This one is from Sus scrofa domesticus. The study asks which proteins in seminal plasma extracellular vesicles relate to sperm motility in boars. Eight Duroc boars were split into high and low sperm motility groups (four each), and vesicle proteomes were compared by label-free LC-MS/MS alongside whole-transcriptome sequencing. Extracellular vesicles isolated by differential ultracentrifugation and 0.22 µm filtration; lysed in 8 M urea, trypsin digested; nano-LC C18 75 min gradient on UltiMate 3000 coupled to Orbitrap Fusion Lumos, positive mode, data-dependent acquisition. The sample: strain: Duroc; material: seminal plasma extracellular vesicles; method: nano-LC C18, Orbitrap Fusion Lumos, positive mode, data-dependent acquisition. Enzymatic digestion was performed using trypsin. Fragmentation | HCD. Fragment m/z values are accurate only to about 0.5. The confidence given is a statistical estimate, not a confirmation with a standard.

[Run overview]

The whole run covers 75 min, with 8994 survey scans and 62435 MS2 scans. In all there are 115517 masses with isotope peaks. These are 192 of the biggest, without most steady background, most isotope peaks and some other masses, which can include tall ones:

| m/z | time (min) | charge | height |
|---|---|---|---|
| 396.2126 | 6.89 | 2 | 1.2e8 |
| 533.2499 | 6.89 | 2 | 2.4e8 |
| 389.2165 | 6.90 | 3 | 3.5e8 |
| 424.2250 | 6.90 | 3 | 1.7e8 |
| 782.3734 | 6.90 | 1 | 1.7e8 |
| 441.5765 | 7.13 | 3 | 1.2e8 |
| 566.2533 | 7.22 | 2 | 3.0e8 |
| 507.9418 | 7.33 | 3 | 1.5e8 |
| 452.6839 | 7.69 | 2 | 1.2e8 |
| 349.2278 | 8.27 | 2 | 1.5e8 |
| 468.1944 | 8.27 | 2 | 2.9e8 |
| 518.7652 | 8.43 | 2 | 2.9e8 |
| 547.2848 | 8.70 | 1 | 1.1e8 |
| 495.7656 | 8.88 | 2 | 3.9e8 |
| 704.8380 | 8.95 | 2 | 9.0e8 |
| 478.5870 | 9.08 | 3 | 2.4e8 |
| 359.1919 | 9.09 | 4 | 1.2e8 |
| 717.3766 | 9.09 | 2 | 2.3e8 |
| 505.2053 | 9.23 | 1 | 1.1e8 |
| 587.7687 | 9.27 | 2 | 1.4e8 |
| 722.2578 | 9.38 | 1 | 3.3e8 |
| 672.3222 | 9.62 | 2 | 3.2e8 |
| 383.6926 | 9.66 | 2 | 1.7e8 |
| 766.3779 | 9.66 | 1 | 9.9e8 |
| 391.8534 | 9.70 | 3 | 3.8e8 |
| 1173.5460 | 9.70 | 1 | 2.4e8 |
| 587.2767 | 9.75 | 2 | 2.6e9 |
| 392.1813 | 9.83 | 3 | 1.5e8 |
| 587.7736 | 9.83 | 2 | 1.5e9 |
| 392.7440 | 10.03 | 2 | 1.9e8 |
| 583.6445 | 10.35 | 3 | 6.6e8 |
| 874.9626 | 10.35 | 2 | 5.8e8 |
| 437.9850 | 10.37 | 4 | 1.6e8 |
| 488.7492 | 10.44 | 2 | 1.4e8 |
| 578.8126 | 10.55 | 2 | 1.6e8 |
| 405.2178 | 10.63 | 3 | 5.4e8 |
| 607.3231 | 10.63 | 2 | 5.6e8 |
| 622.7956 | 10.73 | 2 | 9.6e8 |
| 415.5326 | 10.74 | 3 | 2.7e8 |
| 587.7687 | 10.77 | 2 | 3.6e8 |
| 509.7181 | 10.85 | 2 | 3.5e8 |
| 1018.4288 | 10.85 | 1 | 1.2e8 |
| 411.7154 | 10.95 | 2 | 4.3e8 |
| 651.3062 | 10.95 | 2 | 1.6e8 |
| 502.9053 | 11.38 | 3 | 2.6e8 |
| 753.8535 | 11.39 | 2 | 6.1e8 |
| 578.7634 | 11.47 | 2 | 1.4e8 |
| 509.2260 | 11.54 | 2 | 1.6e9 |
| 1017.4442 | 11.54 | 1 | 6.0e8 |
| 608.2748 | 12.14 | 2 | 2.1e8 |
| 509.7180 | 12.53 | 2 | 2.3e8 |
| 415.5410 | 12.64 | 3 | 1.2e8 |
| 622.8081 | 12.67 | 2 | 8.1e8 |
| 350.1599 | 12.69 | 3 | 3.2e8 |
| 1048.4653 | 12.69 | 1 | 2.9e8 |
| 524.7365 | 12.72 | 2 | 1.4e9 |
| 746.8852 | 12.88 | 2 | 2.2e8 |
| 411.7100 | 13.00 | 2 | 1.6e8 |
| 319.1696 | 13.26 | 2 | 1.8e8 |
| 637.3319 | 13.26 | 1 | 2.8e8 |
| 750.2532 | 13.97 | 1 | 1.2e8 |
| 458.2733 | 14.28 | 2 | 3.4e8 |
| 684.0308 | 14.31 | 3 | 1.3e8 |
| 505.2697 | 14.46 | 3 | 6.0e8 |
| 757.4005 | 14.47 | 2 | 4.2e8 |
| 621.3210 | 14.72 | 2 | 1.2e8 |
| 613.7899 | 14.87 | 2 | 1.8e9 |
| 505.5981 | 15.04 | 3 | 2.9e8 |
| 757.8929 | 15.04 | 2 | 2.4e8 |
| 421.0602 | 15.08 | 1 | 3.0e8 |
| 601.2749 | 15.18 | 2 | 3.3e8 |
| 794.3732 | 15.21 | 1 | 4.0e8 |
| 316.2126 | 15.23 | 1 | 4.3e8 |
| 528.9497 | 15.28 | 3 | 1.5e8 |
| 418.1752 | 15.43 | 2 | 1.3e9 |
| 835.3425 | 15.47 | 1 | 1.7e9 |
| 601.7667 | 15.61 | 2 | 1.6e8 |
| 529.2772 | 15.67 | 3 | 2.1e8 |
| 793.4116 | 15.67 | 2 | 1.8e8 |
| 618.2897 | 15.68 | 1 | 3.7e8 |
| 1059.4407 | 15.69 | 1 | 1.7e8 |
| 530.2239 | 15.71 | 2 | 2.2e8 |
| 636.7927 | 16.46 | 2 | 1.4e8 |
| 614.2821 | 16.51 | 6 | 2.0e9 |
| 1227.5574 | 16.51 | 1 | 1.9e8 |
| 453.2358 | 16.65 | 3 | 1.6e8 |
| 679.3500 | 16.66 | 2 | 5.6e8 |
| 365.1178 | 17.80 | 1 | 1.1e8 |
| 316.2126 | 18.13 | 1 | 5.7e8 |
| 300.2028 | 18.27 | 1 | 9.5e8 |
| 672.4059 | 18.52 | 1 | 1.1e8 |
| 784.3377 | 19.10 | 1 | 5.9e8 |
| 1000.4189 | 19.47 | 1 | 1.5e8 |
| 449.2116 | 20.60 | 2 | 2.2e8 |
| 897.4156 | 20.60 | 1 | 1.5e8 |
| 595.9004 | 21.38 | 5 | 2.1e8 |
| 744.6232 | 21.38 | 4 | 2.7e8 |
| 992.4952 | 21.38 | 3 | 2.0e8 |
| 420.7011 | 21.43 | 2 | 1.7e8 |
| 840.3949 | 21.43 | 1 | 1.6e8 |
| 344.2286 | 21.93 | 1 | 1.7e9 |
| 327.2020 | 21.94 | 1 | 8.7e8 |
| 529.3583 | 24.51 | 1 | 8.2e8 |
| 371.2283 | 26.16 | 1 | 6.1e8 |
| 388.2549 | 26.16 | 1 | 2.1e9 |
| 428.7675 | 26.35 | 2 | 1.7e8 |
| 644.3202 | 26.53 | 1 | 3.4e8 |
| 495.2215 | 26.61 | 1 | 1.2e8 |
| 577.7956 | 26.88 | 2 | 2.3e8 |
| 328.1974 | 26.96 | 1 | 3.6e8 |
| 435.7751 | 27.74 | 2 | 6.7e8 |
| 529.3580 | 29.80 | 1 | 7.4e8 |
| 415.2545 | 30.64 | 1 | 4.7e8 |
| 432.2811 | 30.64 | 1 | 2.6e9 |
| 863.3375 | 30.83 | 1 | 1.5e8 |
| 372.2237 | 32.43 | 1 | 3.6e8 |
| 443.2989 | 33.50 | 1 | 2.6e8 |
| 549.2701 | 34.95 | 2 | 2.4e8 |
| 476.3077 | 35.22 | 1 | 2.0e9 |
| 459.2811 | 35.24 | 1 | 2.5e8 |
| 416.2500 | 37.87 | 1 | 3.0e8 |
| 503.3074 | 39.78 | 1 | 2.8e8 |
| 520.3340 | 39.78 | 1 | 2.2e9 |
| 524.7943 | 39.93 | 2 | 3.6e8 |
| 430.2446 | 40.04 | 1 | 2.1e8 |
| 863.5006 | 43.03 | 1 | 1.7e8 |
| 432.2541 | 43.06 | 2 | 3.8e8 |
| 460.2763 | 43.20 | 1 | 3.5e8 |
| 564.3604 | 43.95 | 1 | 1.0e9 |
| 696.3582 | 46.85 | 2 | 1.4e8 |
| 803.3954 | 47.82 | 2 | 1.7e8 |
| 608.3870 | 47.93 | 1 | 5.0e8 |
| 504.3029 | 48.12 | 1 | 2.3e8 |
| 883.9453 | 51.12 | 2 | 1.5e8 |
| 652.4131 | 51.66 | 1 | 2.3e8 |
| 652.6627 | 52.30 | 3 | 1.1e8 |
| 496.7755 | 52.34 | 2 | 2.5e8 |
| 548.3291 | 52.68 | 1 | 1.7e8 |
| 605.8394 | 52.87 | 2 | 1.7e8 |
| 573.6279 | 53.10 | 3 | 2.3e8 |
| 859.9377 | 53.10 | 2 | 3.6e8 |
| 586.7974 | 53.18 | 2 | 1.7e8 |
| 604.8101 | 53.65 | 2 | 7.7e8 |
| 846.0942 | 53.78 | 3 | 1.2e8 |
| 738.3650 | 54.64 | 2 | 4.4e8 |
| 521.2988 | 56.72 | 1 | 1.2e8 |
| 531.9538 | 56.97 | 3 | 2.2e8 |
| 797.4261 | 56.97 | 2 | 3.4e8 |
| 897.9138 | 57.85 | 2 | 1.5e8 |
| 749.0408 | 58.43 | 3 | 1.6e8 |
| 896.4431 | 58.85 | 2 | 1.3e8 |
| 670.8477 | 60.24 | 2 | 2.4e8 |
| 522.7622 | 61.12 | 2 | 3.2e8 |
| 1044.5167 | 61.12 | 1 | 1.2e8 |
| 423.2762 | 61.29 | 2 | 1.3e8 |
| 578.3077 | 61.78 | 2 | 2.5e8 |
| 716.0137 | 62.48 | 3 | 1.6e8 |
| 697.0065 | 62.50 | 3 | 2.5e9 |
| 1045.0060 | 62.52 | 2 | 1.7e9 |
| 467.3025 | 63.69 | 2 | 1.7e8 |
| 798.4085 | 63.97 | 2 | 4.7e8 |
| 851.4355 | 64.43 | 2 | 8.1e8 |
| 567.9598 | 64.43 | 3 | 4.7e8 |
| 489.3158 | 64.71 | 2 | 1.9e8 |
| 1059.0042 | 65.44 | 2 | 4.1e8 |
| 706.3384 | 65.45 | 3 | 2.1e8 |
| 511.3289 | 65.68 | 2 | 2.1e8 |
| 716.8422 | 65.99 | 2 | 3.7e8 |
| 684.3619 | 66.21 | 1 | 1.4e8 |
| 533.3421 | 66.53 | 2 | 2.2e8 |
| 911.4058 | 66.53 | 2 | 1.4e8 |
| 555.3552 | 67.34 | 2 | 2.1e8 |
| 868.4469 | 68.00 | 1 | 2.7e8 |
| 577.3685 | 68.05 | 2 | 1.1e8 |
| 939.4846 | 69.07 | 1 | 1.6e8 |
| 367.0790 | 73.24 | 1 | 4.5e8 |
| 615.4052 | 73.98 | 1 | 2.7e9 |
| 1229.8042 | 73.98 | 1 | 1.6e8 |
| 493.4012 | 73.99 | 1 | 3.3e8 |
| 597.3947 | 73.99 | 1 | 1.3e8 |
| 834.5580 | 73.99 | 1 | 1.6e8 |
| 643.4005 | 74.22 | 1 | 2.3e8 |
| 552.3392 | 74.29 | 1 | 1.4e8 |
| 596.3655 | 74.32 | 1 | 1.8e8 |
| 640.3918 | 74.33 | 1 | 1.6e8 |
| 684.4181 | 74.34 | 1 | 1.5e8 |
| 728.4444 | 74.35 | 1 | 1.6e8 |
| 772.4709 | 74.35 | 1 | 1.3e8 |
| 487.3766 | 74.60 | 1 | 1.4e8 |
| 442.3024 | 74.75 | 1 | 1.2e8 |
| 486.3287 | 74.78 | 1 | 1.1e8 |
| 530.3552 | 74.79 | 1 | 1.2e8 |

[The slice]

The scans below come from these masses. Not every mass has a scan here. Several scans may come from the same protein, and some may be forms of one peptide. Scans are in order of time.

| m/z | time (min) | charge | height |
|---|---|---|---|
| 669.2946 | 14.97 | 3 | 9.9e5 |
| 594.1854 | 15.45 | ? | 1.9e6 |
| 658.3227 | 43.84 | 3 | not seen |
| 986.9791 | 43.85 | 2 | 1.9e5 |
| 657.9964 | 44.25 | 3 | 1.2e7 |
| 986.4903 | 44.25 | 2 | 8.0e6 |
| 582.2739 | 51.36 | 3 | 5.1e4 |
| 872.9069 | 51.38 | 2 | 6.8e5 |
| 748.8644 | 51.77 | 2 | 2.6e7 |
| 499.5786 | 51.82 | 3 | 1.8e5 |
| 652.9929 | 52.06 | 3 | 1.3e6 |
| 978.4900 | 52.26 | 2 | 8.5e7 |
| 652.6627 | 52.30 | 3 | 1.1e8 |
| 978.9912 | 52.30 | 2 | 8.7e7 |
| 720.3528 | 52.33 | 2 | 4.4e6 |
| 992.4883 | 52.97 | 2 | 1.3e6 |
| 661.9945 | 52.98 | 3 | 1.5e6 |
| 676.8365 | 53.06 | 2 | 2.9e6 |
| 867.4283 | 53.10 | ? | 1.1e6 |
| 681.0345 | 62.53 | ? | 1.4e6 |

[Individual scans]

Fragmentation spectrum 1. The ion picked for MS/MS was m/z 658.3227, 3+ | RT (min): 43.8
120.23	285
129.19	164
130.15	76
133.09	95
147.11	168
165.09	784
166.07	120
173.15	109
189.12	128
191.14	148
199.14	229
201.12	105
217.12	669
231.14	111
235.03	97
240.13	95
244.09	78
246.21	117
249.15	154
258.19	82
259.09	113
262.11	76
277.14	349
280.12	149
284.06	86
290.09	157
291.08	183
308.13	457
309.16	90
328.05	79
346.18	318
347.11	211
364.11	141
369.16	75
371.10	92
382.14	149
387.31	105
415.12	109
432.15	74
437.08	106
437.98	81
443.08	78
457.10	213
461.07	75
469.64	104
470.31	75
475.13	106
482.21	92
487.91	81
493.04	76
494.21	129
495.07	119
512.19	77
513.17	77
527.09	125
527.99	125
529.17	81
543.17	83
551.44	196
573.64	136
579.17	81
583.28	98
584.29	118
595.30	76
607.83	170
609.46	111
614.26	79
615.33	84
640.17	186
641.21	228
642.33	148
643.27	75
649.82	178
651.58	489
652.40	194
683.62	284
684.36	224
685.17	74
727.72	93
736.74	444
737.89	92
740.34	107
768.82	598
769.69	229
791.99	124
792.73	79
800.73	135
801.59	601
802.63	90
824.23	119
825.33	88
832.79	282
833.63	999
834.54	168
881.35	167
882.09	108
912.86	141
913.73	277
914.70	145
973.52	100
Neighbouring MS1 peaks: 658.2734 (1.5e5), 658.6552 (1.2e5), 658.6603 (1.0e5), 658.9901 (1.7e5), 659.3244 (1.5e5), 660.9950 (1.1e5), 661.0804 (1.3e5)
Likeliest peptide: FC(cam)EGLSILN(deam)RGSSGM(ox)TVK, 0.75
Protein: Major seminal plasma glycoprotein PSP-I (P35495), if the peptide is right
Marked peaks: y1 = 147.11, y2 = 246.21, y5 = 551.44, y15^2 = 768.82, y16^2 = 833.63, b2 = 308.13, b3 = 437.08, b2-18 = 290.09, a2 = 280.12, y4 or b4 = 494.21, b14^2 or y14^2 = 740.34

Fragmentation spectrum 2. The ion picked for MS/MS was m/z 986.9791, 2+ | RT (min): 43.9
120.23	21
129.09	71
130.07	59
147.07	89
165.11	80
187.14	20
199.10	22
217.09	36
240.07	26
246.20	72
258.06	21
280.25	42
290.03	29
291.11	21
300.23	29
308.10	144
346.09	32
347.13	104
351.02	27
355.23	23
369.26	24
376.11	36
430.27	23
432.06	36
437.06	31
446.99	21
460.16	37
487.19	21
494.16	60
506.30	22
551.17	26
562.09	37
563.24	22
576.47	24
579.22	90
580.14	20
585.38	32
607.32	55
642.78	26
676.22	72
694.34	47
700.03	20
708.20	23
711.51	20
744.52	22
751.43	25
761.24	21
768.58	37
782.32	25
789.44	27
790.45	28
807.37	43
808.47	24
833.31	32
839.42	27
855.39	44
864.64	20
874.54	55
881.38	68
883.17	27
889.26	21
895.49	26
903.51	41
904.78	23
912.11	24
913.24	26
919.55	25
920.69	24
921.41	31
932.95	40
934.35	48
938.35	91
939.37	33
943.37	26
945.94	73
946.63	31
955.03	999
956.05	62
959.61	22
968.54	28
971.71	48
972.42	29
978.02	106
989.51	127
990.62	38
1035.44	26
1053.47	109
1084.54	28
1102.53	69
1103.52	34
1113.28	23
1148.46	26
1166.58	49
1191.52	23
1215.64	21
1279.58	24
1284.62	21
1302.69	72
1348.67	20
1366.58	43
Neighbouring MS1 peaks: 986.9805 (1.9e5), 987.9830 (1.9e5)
Likeliest peptide: FC(cam)EGLSILN(deam)RGSSGM(ox)TVK, 0.98
Protein: Major seminal plasma glycoprotein PSP-I (P35495)
Marked peaks: y1 = 147.07, y2 = 246.20, y3 = 347.13, y5 = 551.17, y8 = 782.32, y9 = 938.35, y10 = 1053.47, y11 = 1166.58, y12 = 1279.58, b2 = 308.10, b3 = 437.06, b5 = 607.32, b6 = 694.34, b7 = 807.37, b10 = 1191.52, y1-18 = 129.09, y9-17 = 921.41, y13-18 = 1348.67, b2-18 = 290.03, b6-18 = 676.22, b7-18 = 789.44, a5 = 579.22, precursor-18^2 = 978.02, b7 M+1 = 808.47, y9 M+1 = 939.37

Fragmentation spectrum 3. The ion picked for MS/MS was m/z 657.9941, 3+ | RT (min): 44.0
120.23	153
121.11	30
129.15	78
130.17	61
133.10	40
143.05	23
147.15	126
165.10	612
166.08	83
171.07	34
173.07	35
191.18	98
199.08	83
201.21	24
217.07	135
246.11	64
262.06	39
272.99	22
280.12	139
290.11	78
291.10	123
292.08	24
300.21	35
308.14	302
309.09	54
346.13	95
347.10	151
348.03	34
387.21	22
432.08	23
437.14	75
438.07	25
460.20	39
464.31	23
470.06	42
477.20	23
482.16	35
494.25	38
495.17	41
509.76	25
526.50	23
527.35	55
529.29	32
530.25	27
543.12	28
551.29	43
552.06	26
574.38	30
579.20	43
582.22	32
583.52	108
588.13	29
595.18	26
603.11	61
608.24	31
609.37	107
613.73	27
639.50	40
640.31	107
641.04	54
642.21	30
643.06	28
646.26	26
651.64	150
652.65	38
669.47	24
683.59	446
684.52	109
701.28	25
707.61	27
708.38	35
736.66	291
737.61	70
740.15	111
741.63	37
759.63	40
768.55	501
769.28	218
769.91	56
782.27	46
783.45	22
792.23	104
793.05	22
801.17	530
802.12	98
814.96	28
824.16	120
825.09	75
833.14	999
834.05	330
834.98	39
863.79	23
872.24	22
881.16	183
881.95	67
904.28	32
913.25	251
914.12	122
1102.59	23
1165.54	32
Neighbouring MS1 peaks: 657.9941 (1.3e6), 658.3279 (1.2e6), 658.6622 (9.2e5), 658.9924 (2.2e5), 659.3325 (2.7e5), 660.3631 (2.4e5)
Relative to scan 2, this peptide measures about 0.98 Da lighter. The peaks in common include scan 2's b2, b3, y1, y2, y3, y5 and y8.
Likeliest peptide: FC(cam)EGLSILNRGSSGM(ox)TVK, 0.99
Protein: Major seminal plasma glycoprotein PSP-I (P35495)
Marked peaks: y1 = 147.15, y2 = 246.11, y3 = 347.10, y5 = 551.29, y8 = 782.27, y11 = 1165.54, y11^2 = 583.52, y12^2 = 640.31, y13^2 = 683.59, y15^2 = 768.55, y16^2 = 833.14, y17^2 = 913.25, y17^3 = 609.37, b2 = 308.14, b3 = 437.14, y16-18^2 = 824.16, b2-18 = 290.11, a2 = 280.12, y14^2 or b14^2 = 740.15, imm(F) = 120.23, b3 M+1 = 438.07, y8 M+1 = 783.45

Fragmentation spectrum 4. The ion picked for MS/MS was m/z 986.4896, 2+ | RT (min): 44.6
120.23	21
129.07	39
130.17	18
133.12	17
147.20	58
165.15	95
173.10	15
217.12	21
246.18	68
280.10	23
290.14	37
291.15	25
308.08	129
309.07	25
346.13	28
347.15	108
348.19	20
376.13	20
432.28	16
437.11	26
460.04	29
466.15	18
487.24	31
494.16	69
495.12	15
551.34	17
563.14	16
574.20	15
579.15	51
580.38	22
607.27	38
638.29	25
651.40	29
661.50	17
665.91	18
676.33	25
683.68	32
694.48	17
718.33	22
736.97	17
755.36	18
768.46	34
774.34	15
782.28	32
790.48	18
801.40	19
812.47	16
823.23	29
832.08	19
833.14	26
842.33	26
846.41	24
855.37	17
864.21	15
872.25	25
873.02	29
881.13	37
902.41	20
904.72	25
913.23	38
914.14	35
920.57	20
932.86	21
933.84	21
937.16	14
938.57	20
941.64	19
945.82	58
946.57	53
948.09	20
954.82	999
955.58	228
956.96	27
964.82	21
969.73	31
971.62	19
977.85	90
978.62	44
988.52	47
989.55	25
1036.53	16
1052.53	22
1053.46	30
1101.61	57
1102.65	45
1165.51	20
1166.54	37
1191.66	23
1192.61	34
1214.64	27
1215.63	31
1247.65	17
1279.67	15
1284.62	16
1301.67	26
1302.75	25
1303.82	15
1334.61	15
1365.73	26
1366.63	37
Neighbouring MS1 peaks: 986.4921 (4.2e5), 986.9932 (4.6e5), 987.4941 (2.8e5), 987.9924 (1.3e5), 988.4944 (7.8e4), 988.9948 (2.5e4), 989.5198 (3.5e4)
Same neutral mass as scan 3, in a different charge state. Recurring here: that scan's b2, b3, y1, y2, y3, y8 and y15^2.
Likeliest peptide: FC(cam)EGLSILNRGSSGM(ox)TVK, 0.99
Protein: Major seminal plasma glycoprotein PSP-I (P35495)
Marked peaks: y1 = 147.20, y2 = 246.18, y3 = 347.15, y6 = 638.29, y8 = 782.28, y10 = 1052.53, y13 = 1365.73, y15^2 = 768.46, b2 = 308.08, b3 = 437.11, b5 = 607.27, b11 = 1247.65, b12 = 1334.61, y1-18 = 129.07, b2-18 = 290.14, b6-18 = 676.33, b8-18 = 902.41, a2 = 280.10

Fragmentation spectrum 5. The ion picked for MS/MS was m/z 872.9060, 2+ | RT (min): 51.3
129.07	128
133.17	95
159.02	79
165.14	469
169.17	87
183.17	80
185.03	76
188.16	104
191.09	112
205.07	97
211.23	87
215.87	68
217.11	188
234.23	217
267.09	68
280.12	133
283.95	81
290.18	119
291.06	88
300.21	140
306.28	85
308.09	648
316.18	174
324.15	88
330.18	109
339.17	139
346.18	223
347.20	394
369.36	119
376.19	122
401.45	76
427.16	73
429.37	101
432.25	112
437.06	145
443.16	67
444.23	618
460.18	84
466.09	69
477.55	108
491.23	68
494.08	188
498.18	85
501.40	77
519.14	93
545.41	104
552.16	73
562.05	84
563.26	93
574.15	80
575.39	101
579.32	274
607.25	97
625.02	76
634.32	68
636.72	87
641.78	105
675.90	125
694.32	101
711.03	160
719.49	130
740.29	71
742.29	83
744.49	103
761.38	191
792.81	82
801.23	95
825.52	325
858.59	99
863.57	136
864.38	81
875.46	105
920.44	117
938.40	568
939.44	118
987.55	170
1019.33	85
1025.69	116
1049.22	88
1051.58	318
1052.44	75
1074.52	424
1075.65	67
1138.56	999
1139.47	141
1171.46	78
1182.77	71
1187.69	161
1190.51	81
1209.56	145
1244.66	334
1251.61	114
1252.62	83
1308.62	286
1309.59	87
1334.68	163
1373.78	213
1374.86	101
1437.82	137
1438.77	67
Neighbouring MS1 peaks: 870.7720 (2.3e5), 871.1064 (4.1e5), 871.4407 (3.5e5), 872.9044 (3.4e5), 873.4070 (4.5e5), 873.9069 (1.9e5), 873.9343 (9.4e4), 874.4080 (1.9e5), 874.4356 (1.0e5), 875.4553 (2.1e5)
Compared with scan 3, the neutral mass is about 227.16 Da lighter. The peaks in common include scan 3's b2 and b3. Moved by the same mass, divided by the ion's charge: scan 3's y5 to 324.15 (y3 here), y11 to 938.40 (y9 here), y16^2 to 719.49 (y14^2 here).
Likeliest peptide: FC(cam)EGLSILNRGSSGM(ox)T, 0.99
Protein: Major seminal plasma glycoprotein PSP-I (P35495)
Marked peaks: y2 = 267.09, y3 = 324.15, y5 = 498.18, y8 = 825.52, y9 = 938.40, y10 = 1051.58, y11 = 1138.56, y12 = 1251.61, y13 = 1308.62, y14 = 1437.82, y14^2 = 719.49, b2 = 308.09, b3 = 437.06, b4 = 494.08, b5 = 607.25, b6 = 694.32, b8 = 920.44, b10 = 1190.51, b12 = 1334.68, b2-18 = 290.18, a2 = 280.12, a4 = 466.09, a5 = 579.32, y9 M+1 = 939.44, y10 M+1 = 1052.44, y11 M+1 = 1139.47, y12 M+1 = 1252.62, y13 M+1 = 1309.59, y14 M+1 = 1438.77

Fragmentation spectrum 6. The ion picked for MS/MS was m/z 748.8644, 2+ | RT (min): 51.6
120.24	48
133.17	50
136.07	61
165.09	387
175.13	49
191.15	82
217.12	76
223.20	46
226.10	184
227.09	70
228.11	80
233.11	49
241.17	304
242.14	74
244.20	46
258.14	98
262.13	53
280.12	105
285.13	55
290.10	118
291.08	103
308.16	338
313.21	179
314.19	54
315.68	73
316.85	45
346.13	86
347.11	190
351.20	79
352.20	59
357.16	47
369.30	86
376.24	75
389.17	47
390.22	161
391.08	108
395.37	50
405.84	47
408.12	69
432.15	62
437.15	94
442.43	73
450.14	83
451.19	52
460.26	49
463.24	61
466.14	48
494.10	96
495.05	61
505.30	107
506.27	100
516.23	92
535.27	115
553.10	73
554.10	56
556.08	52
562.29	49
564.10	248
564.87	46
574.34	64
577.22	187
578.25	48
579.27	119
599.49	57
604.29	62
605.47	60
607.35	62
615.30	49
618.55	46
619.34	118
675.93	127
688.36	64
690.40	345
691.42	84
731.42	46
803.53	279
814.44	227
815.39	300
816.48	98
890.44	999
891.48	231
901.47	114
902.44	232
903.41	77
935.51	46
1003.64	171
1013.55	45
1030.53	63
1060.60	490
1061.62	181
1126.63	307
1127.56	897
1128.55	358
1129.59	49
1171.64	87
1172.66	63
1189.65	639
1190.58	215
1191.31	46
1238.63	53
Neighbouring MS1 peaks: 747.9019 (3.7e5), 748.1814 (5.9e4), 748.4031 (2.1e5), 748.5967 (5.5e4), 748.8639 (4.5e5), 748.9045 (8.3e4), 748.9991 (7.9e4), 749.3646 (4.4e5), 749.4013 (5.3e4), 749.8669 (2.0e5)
Against scan 5, this peptide measures about 248.08 Da lighter. Recurring here: scan 5's b2, b3, b4 and b5. Shifted by that mass: that scan's y8 to 577.22 (y6 here), y9 to 690.40 (y7 here), y10 to 803.53 (y8 here), y11 to 890.44 (y9 here), y12 to 1003.64 (y10 here).
Likeliest peptide: FC(cam)EGLSILNRGSSG, 0.99
Protein: Major seminal plasma glycoprotein PSP-I (P35495)
Marked peaks: y5 = 463.24, y6 = 577.22, y7 = 690.40, y8 = 803.53, y9 = 890.44, y10 = 1003.64, y11 = 1060.60, y12 = 1189.65, b2 = 308.16, b3 = 437.15, b4 = 494.10, b5 = 607.35, y12-18 = 1171.64, b2-18 = 290.10, b8-18 = 902.44, a2 = 280.12, a4 = 466.14, a5 = 579.27, y6 M+1 = 578.25, y7 M+1 = 691.42, y9 M+1 = 891.48, b8-18 M+1 = 903.41, y11 M+1 = 1061.62

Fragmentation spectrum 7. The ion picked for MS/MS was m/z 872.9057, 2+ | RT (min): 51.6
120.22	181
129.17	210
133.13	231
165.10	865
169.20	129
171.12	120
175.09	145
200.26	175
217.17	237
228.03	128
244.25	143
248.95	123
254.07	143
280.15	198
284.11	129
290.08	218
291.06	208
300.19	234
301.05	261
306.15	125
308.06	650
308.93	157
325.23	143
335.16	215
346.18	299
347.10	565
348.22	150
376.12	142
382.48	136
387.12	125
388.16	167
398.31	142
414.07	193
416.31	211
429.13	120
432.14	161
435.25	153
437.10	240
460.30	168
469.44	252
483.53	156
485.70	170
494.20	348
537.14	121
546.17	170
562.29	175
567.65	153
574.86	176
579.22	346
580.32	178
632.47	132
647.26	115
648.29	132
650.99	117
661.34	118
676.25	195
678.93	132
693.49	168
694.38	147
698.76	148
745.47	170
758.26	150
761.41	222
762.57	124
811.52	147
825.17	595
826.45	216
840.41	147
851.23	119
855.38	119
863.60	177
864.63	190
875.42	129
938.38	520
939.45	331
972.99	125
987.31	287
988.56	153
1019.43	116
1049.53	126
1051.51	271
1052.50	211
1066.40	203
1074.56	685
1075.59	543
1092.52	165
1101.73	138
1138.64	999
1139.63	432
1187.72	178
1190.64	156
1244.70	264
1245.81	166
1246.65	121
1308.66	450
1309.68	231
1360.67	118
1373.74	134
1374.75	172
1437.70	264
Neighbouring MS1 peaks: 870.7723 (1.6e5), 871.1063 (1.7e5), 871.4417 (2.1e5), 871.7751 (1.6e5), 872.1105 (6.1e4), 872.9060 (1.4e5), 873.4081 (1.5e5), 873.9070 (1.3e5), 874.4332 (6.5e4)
Same precursor as scan 5 and at about the same time. Recurring here: scan 5's b4, b10, y8, y9, y10, y11, y13 and y14.
Likeliest peptide: FC(cam)EGLSILNRGSSGM(ox)T, 0.99
Protein: Major seminal plasma glycoprotein PSP-I (P35495)
Marked peaks: y8 = 825.17, y9 = 938.38, y10 = 1051.51, y11 = 1138.64, y13 = 1308.66, y14 = 1437.70, b2 = 308.06, b3 = 437.10, b4 = 494.20, b10 = 1190.64, y3-18 = 306.15, y6-18 = 537.14, b2-18 = 290.08, b6-18 = 676.25, a2 = 280.15, a5 = 579.22, y9 M+1 = 939.45, y10 M+1 = 1052.50, y11 M+1 = 1139.63, y13 M+1 = 1309.68

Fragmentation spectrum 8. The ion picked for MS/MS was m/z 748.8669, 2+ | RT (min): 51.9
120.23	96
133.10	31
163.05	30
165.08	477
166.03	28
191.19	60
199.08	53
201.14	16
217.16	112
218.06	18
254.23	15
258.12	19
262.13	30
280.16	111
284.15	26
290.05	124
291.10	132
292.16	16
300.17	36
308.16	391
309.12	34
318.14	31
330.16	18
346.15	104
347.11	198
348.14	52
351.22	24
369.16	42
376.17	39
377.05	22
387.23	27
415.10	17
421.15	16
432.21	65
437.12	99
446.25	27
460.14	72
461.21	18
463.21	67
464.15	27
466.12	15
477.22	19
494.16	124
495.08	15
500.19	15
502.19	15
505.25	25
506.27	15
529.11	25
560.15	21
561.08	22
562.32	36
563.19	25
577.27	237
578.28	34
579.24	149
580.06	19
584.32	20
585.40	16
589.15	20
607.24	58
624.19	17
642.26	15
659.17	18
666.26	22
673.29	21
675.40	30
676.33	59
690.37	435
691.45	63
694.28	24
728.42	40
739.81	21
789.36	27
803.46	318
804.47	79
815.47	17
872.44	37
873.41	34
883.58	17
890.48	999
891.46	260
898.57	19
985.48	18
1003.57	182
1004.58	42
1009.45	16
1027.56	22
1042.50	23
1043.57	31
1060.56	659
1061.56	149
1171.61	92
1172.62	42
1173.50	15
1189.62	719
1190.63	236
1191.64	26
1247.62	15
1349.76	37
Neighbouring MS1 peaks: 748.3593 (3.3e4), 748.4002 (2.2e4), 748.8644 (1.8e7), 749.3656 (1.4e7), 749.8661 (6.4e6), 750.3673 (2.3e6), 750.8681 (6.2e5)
Same precursor as scan 6 and at about the same time. Shared peaks include scan 6's y5, y6, y7, y8, y9, y10, y11 and y12.
Likeliest peptide: FC(cam)EGLSILNRGSSG, 0.99
Protein: Major seminal plasma glycoprotein PSP-I (P35495)
Marked peaks: y2 = 163.05, y5 = 463.21, y6 = 577.27, y7 = 690.37, y7^2 = 346.15, y8 = 803.46, y9 = 890.48, y10 = 1003.57, y11 = 1060.56, y12 = 1189.62, y13 = 1349.76, y13^2 = 675.40, b2 = 308.16, b3 = 437.12, b4 = 494.16, b5 = 607.24, b6 = 694.28, b10 = 1190.63, b11 = 1247.62, y5-17 = 446.25, y7-17 = 673.29, y9-18 = 872.44, y11-18 = 1042.50, y11-17 = 1043.57, y12-18 = 1171.61, b2-18 = 290.05, b2-17 = 291.10, b6-18 = 676.33, b7-18 = 789.36, a2 = 280.16, a5 = 579.24, a6 = 666.26, y5 M+1 = 464.15, b4 M+1 = 495.08, y6 M+1 = 578.28, y7 M+1 = 691.45, y8 M+1 = 804.47, y9 M+1 = 891.46, y10 M+1 = 1004.58, y11 M+1 = 1061.56, b10 M+1 = 1191.64

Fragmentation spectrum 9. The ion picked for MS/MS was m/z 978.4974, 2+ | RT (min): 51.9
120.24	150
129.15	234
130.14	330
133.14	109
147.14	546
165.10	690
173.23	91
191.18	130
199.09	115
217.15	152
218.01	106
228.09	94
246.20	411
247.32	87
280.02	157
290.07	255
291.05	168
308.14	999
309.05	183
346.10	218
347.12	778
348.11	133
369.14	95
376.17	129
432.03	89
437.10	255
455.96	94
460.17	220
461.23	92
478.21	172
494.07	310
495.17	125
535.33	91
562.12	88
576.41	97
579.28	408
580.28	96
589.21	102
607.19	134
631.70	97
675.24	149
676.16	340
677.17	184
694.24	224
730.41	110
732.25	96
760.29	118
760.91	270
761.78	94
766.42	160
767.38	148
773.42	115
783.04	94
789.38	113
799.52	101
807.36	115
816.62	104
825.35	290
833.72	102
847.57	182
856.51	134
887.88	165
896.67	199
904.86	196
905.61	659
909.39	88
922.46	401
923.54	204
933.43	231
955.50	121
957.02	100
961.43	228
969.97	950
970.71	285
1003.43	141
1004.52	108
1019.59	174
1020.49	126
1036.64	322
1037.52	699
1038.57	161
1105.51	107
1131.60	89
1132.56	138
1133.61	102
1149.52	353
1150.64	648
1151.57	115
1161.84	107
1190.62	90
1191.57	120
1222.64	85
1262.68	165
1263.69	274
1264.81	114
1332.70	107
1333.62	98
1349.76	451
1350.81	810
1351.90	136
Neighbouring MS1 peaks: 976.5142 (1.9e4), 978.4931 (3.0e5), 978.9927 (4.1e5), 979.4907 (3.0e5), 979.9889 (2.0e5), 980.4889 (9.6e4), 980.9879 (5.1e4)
Relative to scan 3, the neutral mass is about 15.98 Da lighter. The peaks in common include scan 3's b2, b3, y1, y2 and y3. Shifted by that mass: that scan's y5 to 535.33, y8 to 766.42, y11 to 1149.52.
Likeliest peptide: FC(cam)EGLSILNRGSSGMTVK, 0.90
Protein: Major seminal plasma glycoprotein PSP-I (P35495)
Marked peaks: y1 = 147.14, y2 = 246.20, y3 = 347.12, y4 = 478.21, y5 = 535.33, y8 = 766.42, y9 = 922.46, y10 = 1036.64, y11 = 1149.52, y12 = 1262.68, y13 = 1349.76, b2 = 308.14, b3 = 437.10, b4 = 494.07, b5 = 607.19, b6 = 694.24, b7 = 807.36, b10 = 1190.62, y11-18 = 1131.60, y11-17 = 1132.56, y13-17 = 1332.70, b2-18 = 290.07, b5-18 = 589.21, b7-18 = 789.38, a2 = 280.02, a5 = 579.28, precursor-18^2 = 969.97, b4 M+1 = 495.17, y9 M+1 = 923.54, y11-17 M+1 = 1133.61, y13-17 M+1 = 1333.62

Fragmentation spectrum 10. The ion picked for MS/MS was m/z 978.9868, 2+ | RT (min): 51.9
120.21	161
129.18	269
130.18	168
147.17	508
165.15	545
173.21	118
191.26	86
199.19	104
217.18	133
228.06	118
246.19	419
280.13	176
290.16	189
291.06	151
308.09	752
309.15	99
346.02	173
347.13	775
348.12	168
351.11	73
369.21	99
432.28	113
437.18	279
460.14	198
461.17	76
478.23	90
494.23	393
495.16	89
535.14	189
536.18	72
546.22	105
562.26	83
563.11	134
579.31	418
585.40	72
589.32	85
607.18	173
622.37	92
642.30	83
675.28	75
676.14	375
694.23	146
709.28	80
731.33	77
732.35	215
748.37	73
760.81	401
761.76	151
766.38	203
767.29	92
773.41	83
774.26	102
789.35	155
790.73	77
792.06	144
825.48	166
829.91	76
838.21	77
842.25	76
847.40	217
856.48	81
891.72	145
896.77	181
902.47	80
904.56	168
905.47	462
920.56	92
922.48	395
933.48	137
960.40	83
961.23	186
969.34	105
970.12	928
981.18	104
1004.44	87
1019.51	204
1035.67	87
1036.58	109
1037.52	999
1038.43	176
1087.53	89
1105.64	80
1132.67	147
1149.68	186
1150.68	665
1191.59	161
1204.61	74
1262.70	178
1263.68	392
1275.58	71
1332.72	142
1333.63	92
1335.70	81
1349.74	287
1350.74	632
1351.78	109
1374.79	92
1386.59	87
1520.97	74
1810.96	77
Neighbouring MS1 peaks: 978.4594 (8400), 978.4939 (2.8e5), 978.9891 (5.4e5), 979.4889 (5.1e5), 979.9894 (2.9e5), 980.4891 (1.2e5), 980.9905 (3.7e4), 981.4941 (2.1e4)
Relative to scan 9, the neutral mass is about 0.98 Da heavier. Shared peaks include scan 9's b5, b6, y1, y2, y3, y4, y8 and y9.
Likeliest peptide: FC(cam)EGLSILN(deam)RGSSGMTVK, 0.99
Protein: Major seminal plasma glycoprotein PSP-I (P35495)
Marked peaks: y1 = 147.17, y2 = 246.19, y3 = 347.13, y4 = 478.23, y6 = 622.37, y7 = 709.28, y8 = 766.38, y9 = 922.48, y10 = 1037.52, y11 = 1150.68, y12 = 1263.68, y13 = 1350.74, y13^2 = 676.14, y15 = 1520.97, y15^2 = 760.81, y16^2 = 825.48, y17^2 = 905.47, b2 = 308.09, b3 = 437.18, b4 = 494.23, b5 = 607.18, b6 = 694.23, b8 = 920.56, b10 = 1191.59, b12 = 1335.70, b16^2 = 856.48, b17 = 1810.96, y1-18 = 129.18, y8-18 = 748.37, y10-18 = 1019.51, y13-18 = 1332.72, b2-18 = 290.16, b5-18 = 589.32, b7-18 = 789.35, b8-18 = 902.47, b14-18^2 = 731.33, a2 = 280.13, a5 = 579.31, precursor-18^2 = 970.12, b4 M+1 = 495.16, y8 M+1 = 767.29, y10 M+1 = 1038.43, y13-18 M+1 = 1333.63, y13 M+1 = 1351.78

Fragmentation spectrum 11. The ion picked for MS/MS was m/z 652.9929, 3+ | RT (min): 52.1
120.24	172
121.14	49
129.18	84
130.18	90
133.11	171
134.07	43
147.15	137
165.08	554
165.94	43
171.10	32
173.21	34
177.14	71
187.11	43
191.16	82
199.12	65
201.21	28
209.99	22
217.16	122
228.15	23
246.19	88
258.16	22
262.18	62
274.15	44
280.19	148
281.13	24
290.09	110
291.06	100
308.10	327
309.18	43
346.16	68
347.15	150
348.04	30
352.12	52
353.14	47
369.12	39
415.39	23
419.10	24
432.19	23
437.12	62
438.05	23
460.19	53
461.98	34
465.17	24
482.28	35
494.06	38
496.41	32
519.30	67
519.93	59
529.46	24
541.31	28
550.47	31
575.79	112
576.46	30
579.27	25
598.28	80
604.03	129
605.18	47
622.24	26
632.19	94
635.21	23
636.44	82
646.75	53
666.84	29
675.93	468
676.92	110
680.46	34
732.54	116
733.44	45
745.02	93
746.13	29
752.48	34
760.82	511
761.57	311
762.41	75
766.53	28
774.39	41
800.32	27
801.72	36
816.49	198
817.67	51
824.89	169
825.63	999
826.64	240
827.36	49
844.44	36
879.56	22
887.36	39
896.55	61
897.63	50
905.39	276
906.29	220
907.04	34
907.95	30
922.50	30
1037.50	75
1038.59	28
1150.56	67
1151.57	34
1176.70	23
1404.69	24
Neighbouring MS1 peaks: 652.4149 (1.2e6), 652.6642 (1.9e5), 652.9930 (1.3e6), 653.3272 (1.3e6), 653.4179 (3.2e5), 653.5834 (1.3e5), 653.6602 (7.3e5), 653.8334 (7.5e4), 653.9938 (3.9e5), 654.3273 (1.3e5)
Same neutral mass as scan 10, in a different charge state and at about the same time. Recurring here: that scan's y3, y6, y9, y10, y11, y13^2, y15^2 and y16^2.
Likeliest peptide: FC(cam)EGLSILN(deam)RGSSGMTVK, 0.99
Protein: Major seminal plasma glycoprotein PSP-I (P35495)
Marked peaks: y1 = 147.15, y2 = 246.19, y3 = 347.15, y6 = 622.24, y9 = 922.50, y9^2 = 461.98, y10 = 1037.50, y10^2 = 519.30, y11 = 1150.56, y11^2 = 575.79, y12^2 = 632.19, y13^2 = 675.93, y14^2 = 732.54, y15^2 = 760.82, y16^2 = 825.63, y17^3 = 604.03, b2 = 308.10, b3 = 437.12, b4 = 494.06, y1-18 = 129.18, y1-17 = 130.18, y2-18 = 228.15, y16-18^2 = 816.49, b2-18 = 290.09, b3-18 = 419.10, a2 = 280.19, imm(F) = 120.24, b3 M+1 = 438.05, y10 M+1 = 1038.59, y11 M+1 = 1151.57

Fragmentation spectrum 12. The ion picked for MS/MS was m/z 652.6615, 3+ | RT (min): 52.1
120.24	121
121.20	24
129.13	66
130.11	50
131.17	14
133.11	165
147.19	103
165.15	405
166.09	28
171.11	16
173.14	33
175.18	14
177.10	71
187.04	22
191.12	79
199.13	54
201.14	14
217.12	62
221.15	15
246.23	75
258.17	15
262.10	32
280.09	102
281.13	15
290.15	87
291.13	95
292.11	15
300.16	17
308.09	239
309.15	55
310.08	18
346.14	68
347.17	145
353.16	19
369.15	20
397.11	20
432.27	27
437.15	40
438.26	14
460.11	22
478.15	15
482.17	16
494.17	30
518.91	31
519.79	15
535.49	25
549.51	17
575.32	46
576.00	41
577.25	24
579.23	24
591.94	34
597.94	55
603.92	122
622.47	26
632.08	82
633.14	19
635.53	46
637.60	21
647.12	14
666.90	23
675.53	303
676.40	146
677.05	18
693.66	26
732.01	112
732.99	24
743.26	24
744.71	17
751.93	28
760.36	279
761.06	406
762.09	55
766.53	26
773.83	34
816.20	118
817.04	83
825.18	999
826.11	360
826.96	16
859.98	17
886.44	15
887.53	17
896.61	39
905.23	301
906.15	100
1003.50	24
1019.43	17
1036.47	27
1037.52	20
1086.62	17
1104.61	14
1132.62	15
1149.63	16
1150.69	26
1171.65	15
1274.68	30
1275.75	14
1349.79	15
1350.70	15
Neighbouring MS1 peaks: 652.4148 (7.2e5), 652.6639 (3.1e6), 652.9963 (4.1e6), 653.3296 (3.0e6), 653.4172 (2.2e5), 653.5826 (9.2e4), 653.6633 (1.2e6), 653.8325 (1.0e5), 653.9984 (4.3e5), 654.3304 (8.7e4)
Same neutral mass as scan 9, at another charge and at about the same time. Shared peaks include scan 9's b3, b4, y1, y2, y3, y5, y8 and y10.
Likeliest peptide: FC(cam)EGLSILNRGSSGMTVK, 0.99
Protein: Major seminal plasma glycoprotein PSP-I (P35495)
Marked peaks: y1 = 147.19, y2 = 246.23, y3 = 347.17, y5 = 535.49, y6 = 622.47, y8 = 766.53, y10 = 1036.47, y10^2 = 518.91, y11^2 = 575.32, y12^2 = 632.08, y13^2 = 675.53, y14^2 = 732.01, y15^2 = 760.36, y16^2 = 825.18, y17^2 = 905.23, y17^3 = 603.92, b2 = 308.09, b3 = 437.15, b4 = 494.17, y1-18 = 129.13, y16-18^2 = 816.20, b2-18 = 290.15, b2-17 = 291.13, a2 = 280.09, imm(F) = 120.24, b3 M+1 = 438.26, y10 M+1 = 1037.52

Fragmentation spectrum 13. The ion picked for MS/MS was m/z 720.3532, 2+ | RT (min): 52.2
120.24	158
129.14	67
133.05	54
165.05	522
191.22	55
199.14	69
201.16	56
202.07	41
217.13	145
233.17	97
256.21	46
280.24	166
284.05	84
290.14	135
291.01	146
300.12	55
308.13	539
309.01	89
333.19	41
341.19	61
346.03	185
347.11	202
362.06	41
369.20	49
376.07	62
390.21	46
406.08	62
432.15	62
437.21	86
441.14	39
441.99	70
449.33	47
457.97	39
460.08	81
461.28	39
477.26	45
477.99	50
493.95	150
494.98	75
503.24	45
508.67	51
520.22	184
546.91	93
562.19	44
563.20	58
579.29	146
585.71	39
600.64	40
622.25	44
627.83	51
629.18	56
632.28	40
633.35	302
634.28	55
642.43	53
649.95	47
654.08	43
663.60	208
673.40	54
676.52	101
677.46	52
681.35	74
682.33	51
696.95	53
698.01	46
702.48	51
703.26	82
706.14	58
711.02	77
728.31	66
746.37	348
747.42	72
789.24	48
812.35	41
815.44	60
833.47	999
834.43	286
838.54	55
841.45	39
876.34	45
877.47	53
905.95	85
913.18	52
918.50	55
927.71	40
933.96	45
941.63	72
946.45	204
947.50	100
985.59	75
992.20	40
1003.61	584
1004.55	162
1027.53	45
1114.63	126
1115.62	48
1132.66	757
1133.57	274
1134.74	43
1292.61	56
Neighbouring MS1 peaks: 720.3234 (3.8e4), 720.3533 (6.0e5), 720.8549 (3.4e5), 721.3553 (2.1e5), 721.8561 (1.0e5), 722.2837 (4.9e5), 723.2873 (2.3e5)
Against scan 6, this peptide measures about 57.02 Da lighter. Shared peaks include that scan's b2 and b3. Shifted by that mass: scan 6's y6 to 520.22 (y5 here), y7 to 633.35 (y6 here), y8 to 746.37 (y7 here), y9 to 833.47 (y8 here), y10 to 946.45 (y9 here).
Likeliest peptide: FC(cam)EGLSILNRGSS, 0.99
Protein: Major seminal plasma glycoprotein PSP-I (P35495)
Marked peaks: y5 = 520.22, y6 = 633.35, y7 = 746.37, y8 = 833.47, y9 = 946.45, y10 = 1003.61, y11 = 1132.66, y12 = 1292.61, b2 = 308.13, b3 = 437.21, y5-17 = 503.24, y8-18 = 815.44, y10-18 = 985.59, y11-18 = 1114.63, b2-18 = 290.14, a2 = 280.24, a5 = 579.29, y6 M+1 = 634.28, y7 M+1 = 747.42, y8 M+1 = 834.43, y9 M+1 = 947.50, y10 M+1 = 1004.55, y11 M+1 = 1133.57

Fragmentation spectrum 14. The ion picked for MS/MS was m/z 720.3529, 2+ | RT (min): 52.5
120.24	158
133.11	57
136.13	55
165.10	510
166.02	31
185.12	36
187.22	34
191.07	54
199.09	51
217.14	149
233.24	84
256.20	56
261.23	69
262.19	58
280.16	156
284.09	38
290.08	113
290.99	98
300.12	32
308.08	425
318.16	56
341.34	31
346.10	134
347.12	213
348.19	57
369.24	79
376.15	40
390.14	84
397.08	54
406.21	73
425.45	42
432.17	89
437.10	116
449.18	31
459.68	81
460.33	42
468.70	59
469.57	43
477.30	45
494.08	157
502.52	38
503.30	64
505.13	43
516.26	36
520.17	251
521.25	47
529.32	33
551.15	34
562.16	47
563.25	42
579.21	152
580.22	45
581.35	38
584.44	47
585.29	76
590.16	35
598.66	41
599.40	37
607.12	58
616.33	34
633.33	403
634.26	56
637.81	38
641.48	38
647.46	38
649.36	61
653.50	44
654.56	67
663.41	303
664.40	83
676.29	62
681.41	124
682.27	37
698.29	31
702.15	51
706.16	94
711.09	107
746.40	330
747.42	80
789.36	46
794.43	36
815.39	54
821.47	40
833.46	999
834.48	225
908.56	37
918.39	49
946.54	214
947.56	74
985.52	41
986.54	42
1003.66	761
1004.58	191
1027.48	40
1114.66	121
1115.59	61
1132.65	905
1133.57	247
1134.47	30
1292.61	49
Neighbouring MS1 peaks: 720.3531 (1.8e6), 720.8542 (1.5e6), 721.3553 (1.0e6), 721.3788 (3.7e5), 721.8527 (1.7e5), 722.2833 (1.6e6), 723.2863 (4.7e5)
The same precursor as scan 13 and at about the same time. The peaks in common include that scan's y5, y6, y7, y8, y9, y10, y11 and y12.
Likeliest peptide: FC(cam)EGLSILNRGSS, 0.99
Protein: Major seminal plasma glycoprotein PSP-I (P35495)
Marked peaks: y4 = 406.21, y5 = 520.17, y6 = 633.33, y7 = 746.40, y8 = 833.46, y9 = 946.54, y10 = 1003.66, y11 = 1132.65, y12 = 1292.61, b2 = 308.08, b3 = 437.10, b4 = 494.08, y5-17 = 503.30, y6-17 = 616.33, y8-18 = 815.39, y10-18 = 985.52, y10-17 = 986.54, y11-18 = 1114.66, b2-18 = 290.08, b6-18 = 676.29, b7-18 = 789.36, a2 = 280.16, a5 = 579.21, precursor-18^2 = 711.09, y5 M+1 = 521.25, y6 M+1 = 634.26, y7 M+1 = 747.42, y8 M+1 = 834.48, y9 M+1 = 947.56, y10 M+1 = 1004.58, y11 M+1 = 1133.57

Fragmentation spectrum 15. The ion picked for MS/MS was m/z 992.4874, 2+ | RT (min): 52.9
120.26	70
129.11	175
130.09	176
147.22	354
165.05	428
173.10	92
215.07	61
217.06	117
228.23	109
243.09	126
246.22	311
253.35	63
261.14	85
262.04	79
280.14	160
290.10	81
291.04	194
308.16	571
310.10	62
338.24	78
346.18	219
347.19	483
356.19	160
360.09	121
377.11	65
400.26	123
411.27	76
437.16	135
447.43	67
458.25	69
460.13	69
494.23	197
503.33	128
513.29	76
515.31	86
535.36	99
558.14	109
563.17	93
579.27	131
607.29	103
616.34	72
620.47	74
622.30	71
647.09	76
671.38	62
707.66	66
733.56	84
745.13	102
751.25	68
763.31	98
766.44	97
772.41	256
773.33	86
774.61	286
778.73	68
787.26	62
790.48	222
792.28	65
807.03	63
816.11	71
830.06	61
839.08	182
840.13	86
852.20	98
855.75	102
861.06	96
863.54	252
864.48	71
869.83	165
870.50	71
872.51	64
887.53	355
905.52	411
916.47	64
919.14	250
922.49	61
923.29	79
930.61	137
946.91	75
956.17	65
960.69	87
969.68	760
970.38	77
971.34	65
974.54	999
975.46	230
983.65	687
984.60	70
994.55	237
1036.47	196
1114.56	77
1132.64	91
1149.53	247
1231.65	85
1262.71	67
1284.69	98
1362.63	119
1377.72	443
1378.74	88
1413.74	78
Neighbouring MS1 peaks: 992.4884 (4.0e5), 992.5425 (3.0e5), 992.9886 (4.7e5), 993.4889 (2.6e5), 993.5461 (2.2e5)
Against scan 9, this peptide measures about 27.98 Da heavier. Recurring here: that scan's y2, y3, y5, y8, y9, y10, y11 and y12. Shifted by that mass: scan 9's y13 to 1377.72.
Likeliest peptide: FC(cam)EGLS(fo)ILNRGSSGMTVK, 0.90
Protein: Major seminal plasma glycoprotein PSP-I (P35495)
Marked peaks: y1 = 147.22, y2 = 246.22, y3 = 347.19, y5 = 535.36, y6 = 622.30, y8 = 766.44, y9 = 922.49, y10 = 1036.47, y11 = 1149.53, y12 = 1262.71, y13 = 1377.72, y15^2 = 774.61, y16^2 = 839.08, y17^2 = 919.14, b2 = 308.16, b3 = 437.16, b4 = 494.23, b5 = 607.29, b12 = 1362.63, y1-18 = 129.11, y1-17 = 130.09, y2-18 = 228.23, y9-17 = 905.52, y11-17 = 1132.64, b2-18 = 290.10, a2 = 280.14, a5 = 579.27, precursor-18^2 = 983.65, y13 M+1 = 1378.74

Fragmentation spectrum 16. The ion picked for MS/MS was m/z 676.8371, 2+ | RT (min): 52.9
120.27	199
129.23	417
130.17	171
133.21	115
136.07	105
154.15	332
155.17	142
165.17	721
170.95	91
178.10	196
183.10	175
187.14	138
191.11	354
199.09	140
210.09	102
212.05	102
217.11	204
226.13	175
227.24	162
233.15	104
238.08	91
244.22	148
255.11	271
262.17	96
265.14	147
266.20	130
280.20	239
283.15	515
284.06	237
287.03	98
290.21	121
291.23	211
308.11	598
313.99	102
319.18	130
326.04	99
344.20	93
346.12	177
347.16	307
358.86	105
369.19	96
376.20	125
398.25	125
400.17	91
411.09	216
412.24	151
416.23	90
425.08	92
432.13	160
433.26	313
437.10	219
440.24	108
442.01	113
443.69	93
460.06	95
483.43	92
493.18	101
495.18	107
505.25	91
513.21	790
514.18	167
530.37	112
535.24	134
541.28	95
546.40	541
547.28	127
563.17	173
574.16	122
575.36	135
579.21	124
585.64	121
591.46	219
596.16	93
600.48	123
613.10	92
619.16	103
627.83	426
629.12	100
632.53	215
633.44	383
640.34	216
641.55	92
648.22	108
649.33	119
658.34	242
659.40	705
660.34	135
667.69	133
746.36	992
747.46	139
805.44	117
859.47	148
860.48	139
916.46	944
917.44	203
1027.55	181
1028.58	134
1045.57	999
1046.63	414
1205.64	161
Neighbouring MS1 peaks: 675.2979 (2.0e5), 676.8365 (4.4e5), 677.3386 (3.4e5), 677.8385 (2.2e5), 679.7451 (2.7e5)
Against scan 14, this peptide measures about 87.03 Da lighter. Recurring here: scan 14's b2 and b3. Shifted by that mass: scan 14's y4 to 319.18 (y3 here), y5 to 433.26 (y4 here), y6 to 546.40 (y5 here), y7 to 659.40 (y6 here), y8 to 746.36 (y7 here).
Likeliest peptide: FC(cam)EGLSILNRGS, 0.99
Protein: Major seminal plasma glycoprotein PSP-I (P35495)
Marked peaks: y3 = 319.18, y4 = 433.26, y5 = 546.40, y6 = 659.40, y7 = 746.36, y8 = 859.47, y9 = 916.46, y10 = 1045.57, y11 = 1205.64, b2 = 308.11, b3 = 437.10, y4-17 = 416.23, y10-18 = 1027.55, a2 = 280.20, y5 M+1 = 547.28, y6 M+1 = 660.34, y7 M+1 = 747.46, y9 M+1 = 917.44, y10 M+1 = 1046.63

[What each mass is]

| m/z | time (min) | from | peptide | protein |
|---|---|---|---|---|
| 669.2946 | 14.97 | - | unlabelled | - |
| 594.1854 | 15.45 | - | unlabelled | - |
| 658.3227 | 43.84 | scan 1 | FC(cam)EGLSILN(deam)RGSSGM(ox)TVK (uncertain) | Major seminal plasma glycoprotein PSP-I (P35495), if the peptide is right |
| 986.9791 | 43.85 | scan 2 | FC(cam)EGLSILN(deam)RGSSGM(ox)TVK | Major seminal plasma glycoprotein PSP-I (P35495) |
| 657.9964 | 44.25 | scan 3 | FC(cam)EGLSILNRGSSGM(ox)TVK | Major seminal plasma glycoprotein PSP-I (P35495) |
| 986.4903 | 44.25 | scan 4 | FC(cam)EGLSILNRGSSGM(ox)TVK | Major seminal plasma glycoprotein PSP-I (P35495) |
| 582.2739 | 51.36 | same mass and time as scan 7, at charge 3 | FC(cam)EGLSILNRGSSGM(ox)T | Major seminal plasma glycoprotein PSP-I (P35495) |
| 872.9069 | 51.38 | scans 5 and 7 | FC(cam)EGLSILNRGSSGM(ox)T | Major seminal plasma glycoprotein PSP-I (P35495) |
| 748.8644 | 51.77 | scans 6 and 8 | FC(cam)EGLSILNRGSSG | Major seminal plasma glycoprotein PSP-I (P35495) |
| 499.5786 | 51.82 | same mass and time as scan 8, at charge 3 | FC(cam)EGLSILNRGSSG | Major seminal plasma glycoprotein PSP-I (P35495) |
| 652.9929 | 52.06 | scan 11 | FC(cam)EGLSILN(deam)RGSSGMTVK | Major seminal plasma glycoprotein PSP-I (P35495) |
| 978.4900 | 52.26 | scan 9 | FC(cam)EGLSILNRGSSGMTVK | Major seminal plasma glycoprotein PSP-I (P35495) |
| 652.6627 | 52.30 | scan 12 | FC(cam)EGLSILNRGSSGMTVK | Major seminal plasma glycoprotein PSP-I (P35495) |
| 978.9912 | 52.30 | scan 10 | FC(cam)EGLSILN(deam)RGSSGMTVK | Major seminal plasma glycoprotein PSP-I (P35495) |
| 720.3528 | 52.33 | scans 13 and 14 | FC(cam)EGLSILNRGSS | Major seminal plasma glycoprotein PSP-I (P35495) |
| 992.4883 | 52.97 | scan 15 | FC(cam)EGLS(fo)ILNRGSSGMTVK | Major seminal plasma glycoprotein PSP-I (P35495) |
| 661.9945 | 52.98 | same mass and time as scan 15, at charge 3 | FC(cam)EGLS(fo)ILNRGSSGMTVK | Major seminal plasma glycoprotein PSP-I (P35495) |
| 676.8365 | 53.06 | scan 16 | FC(cam)EGLSILNRGS | Major seminal plasma glycoprotein PSP-I (P35495) |
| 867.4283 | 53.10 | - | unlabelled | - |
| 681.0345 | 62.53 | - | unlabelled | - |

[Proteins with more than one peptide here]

- Scans 2, 3, 4, 5, 6, 7, 8, 9, 10, 11, 12, 13, 14, 15 and 16: 5 peptides of Major seminal plasma glycoprotein PSP-I (P35495). These scans cover residues 94-111 of its 133 residues. Scan 1 may belong here too.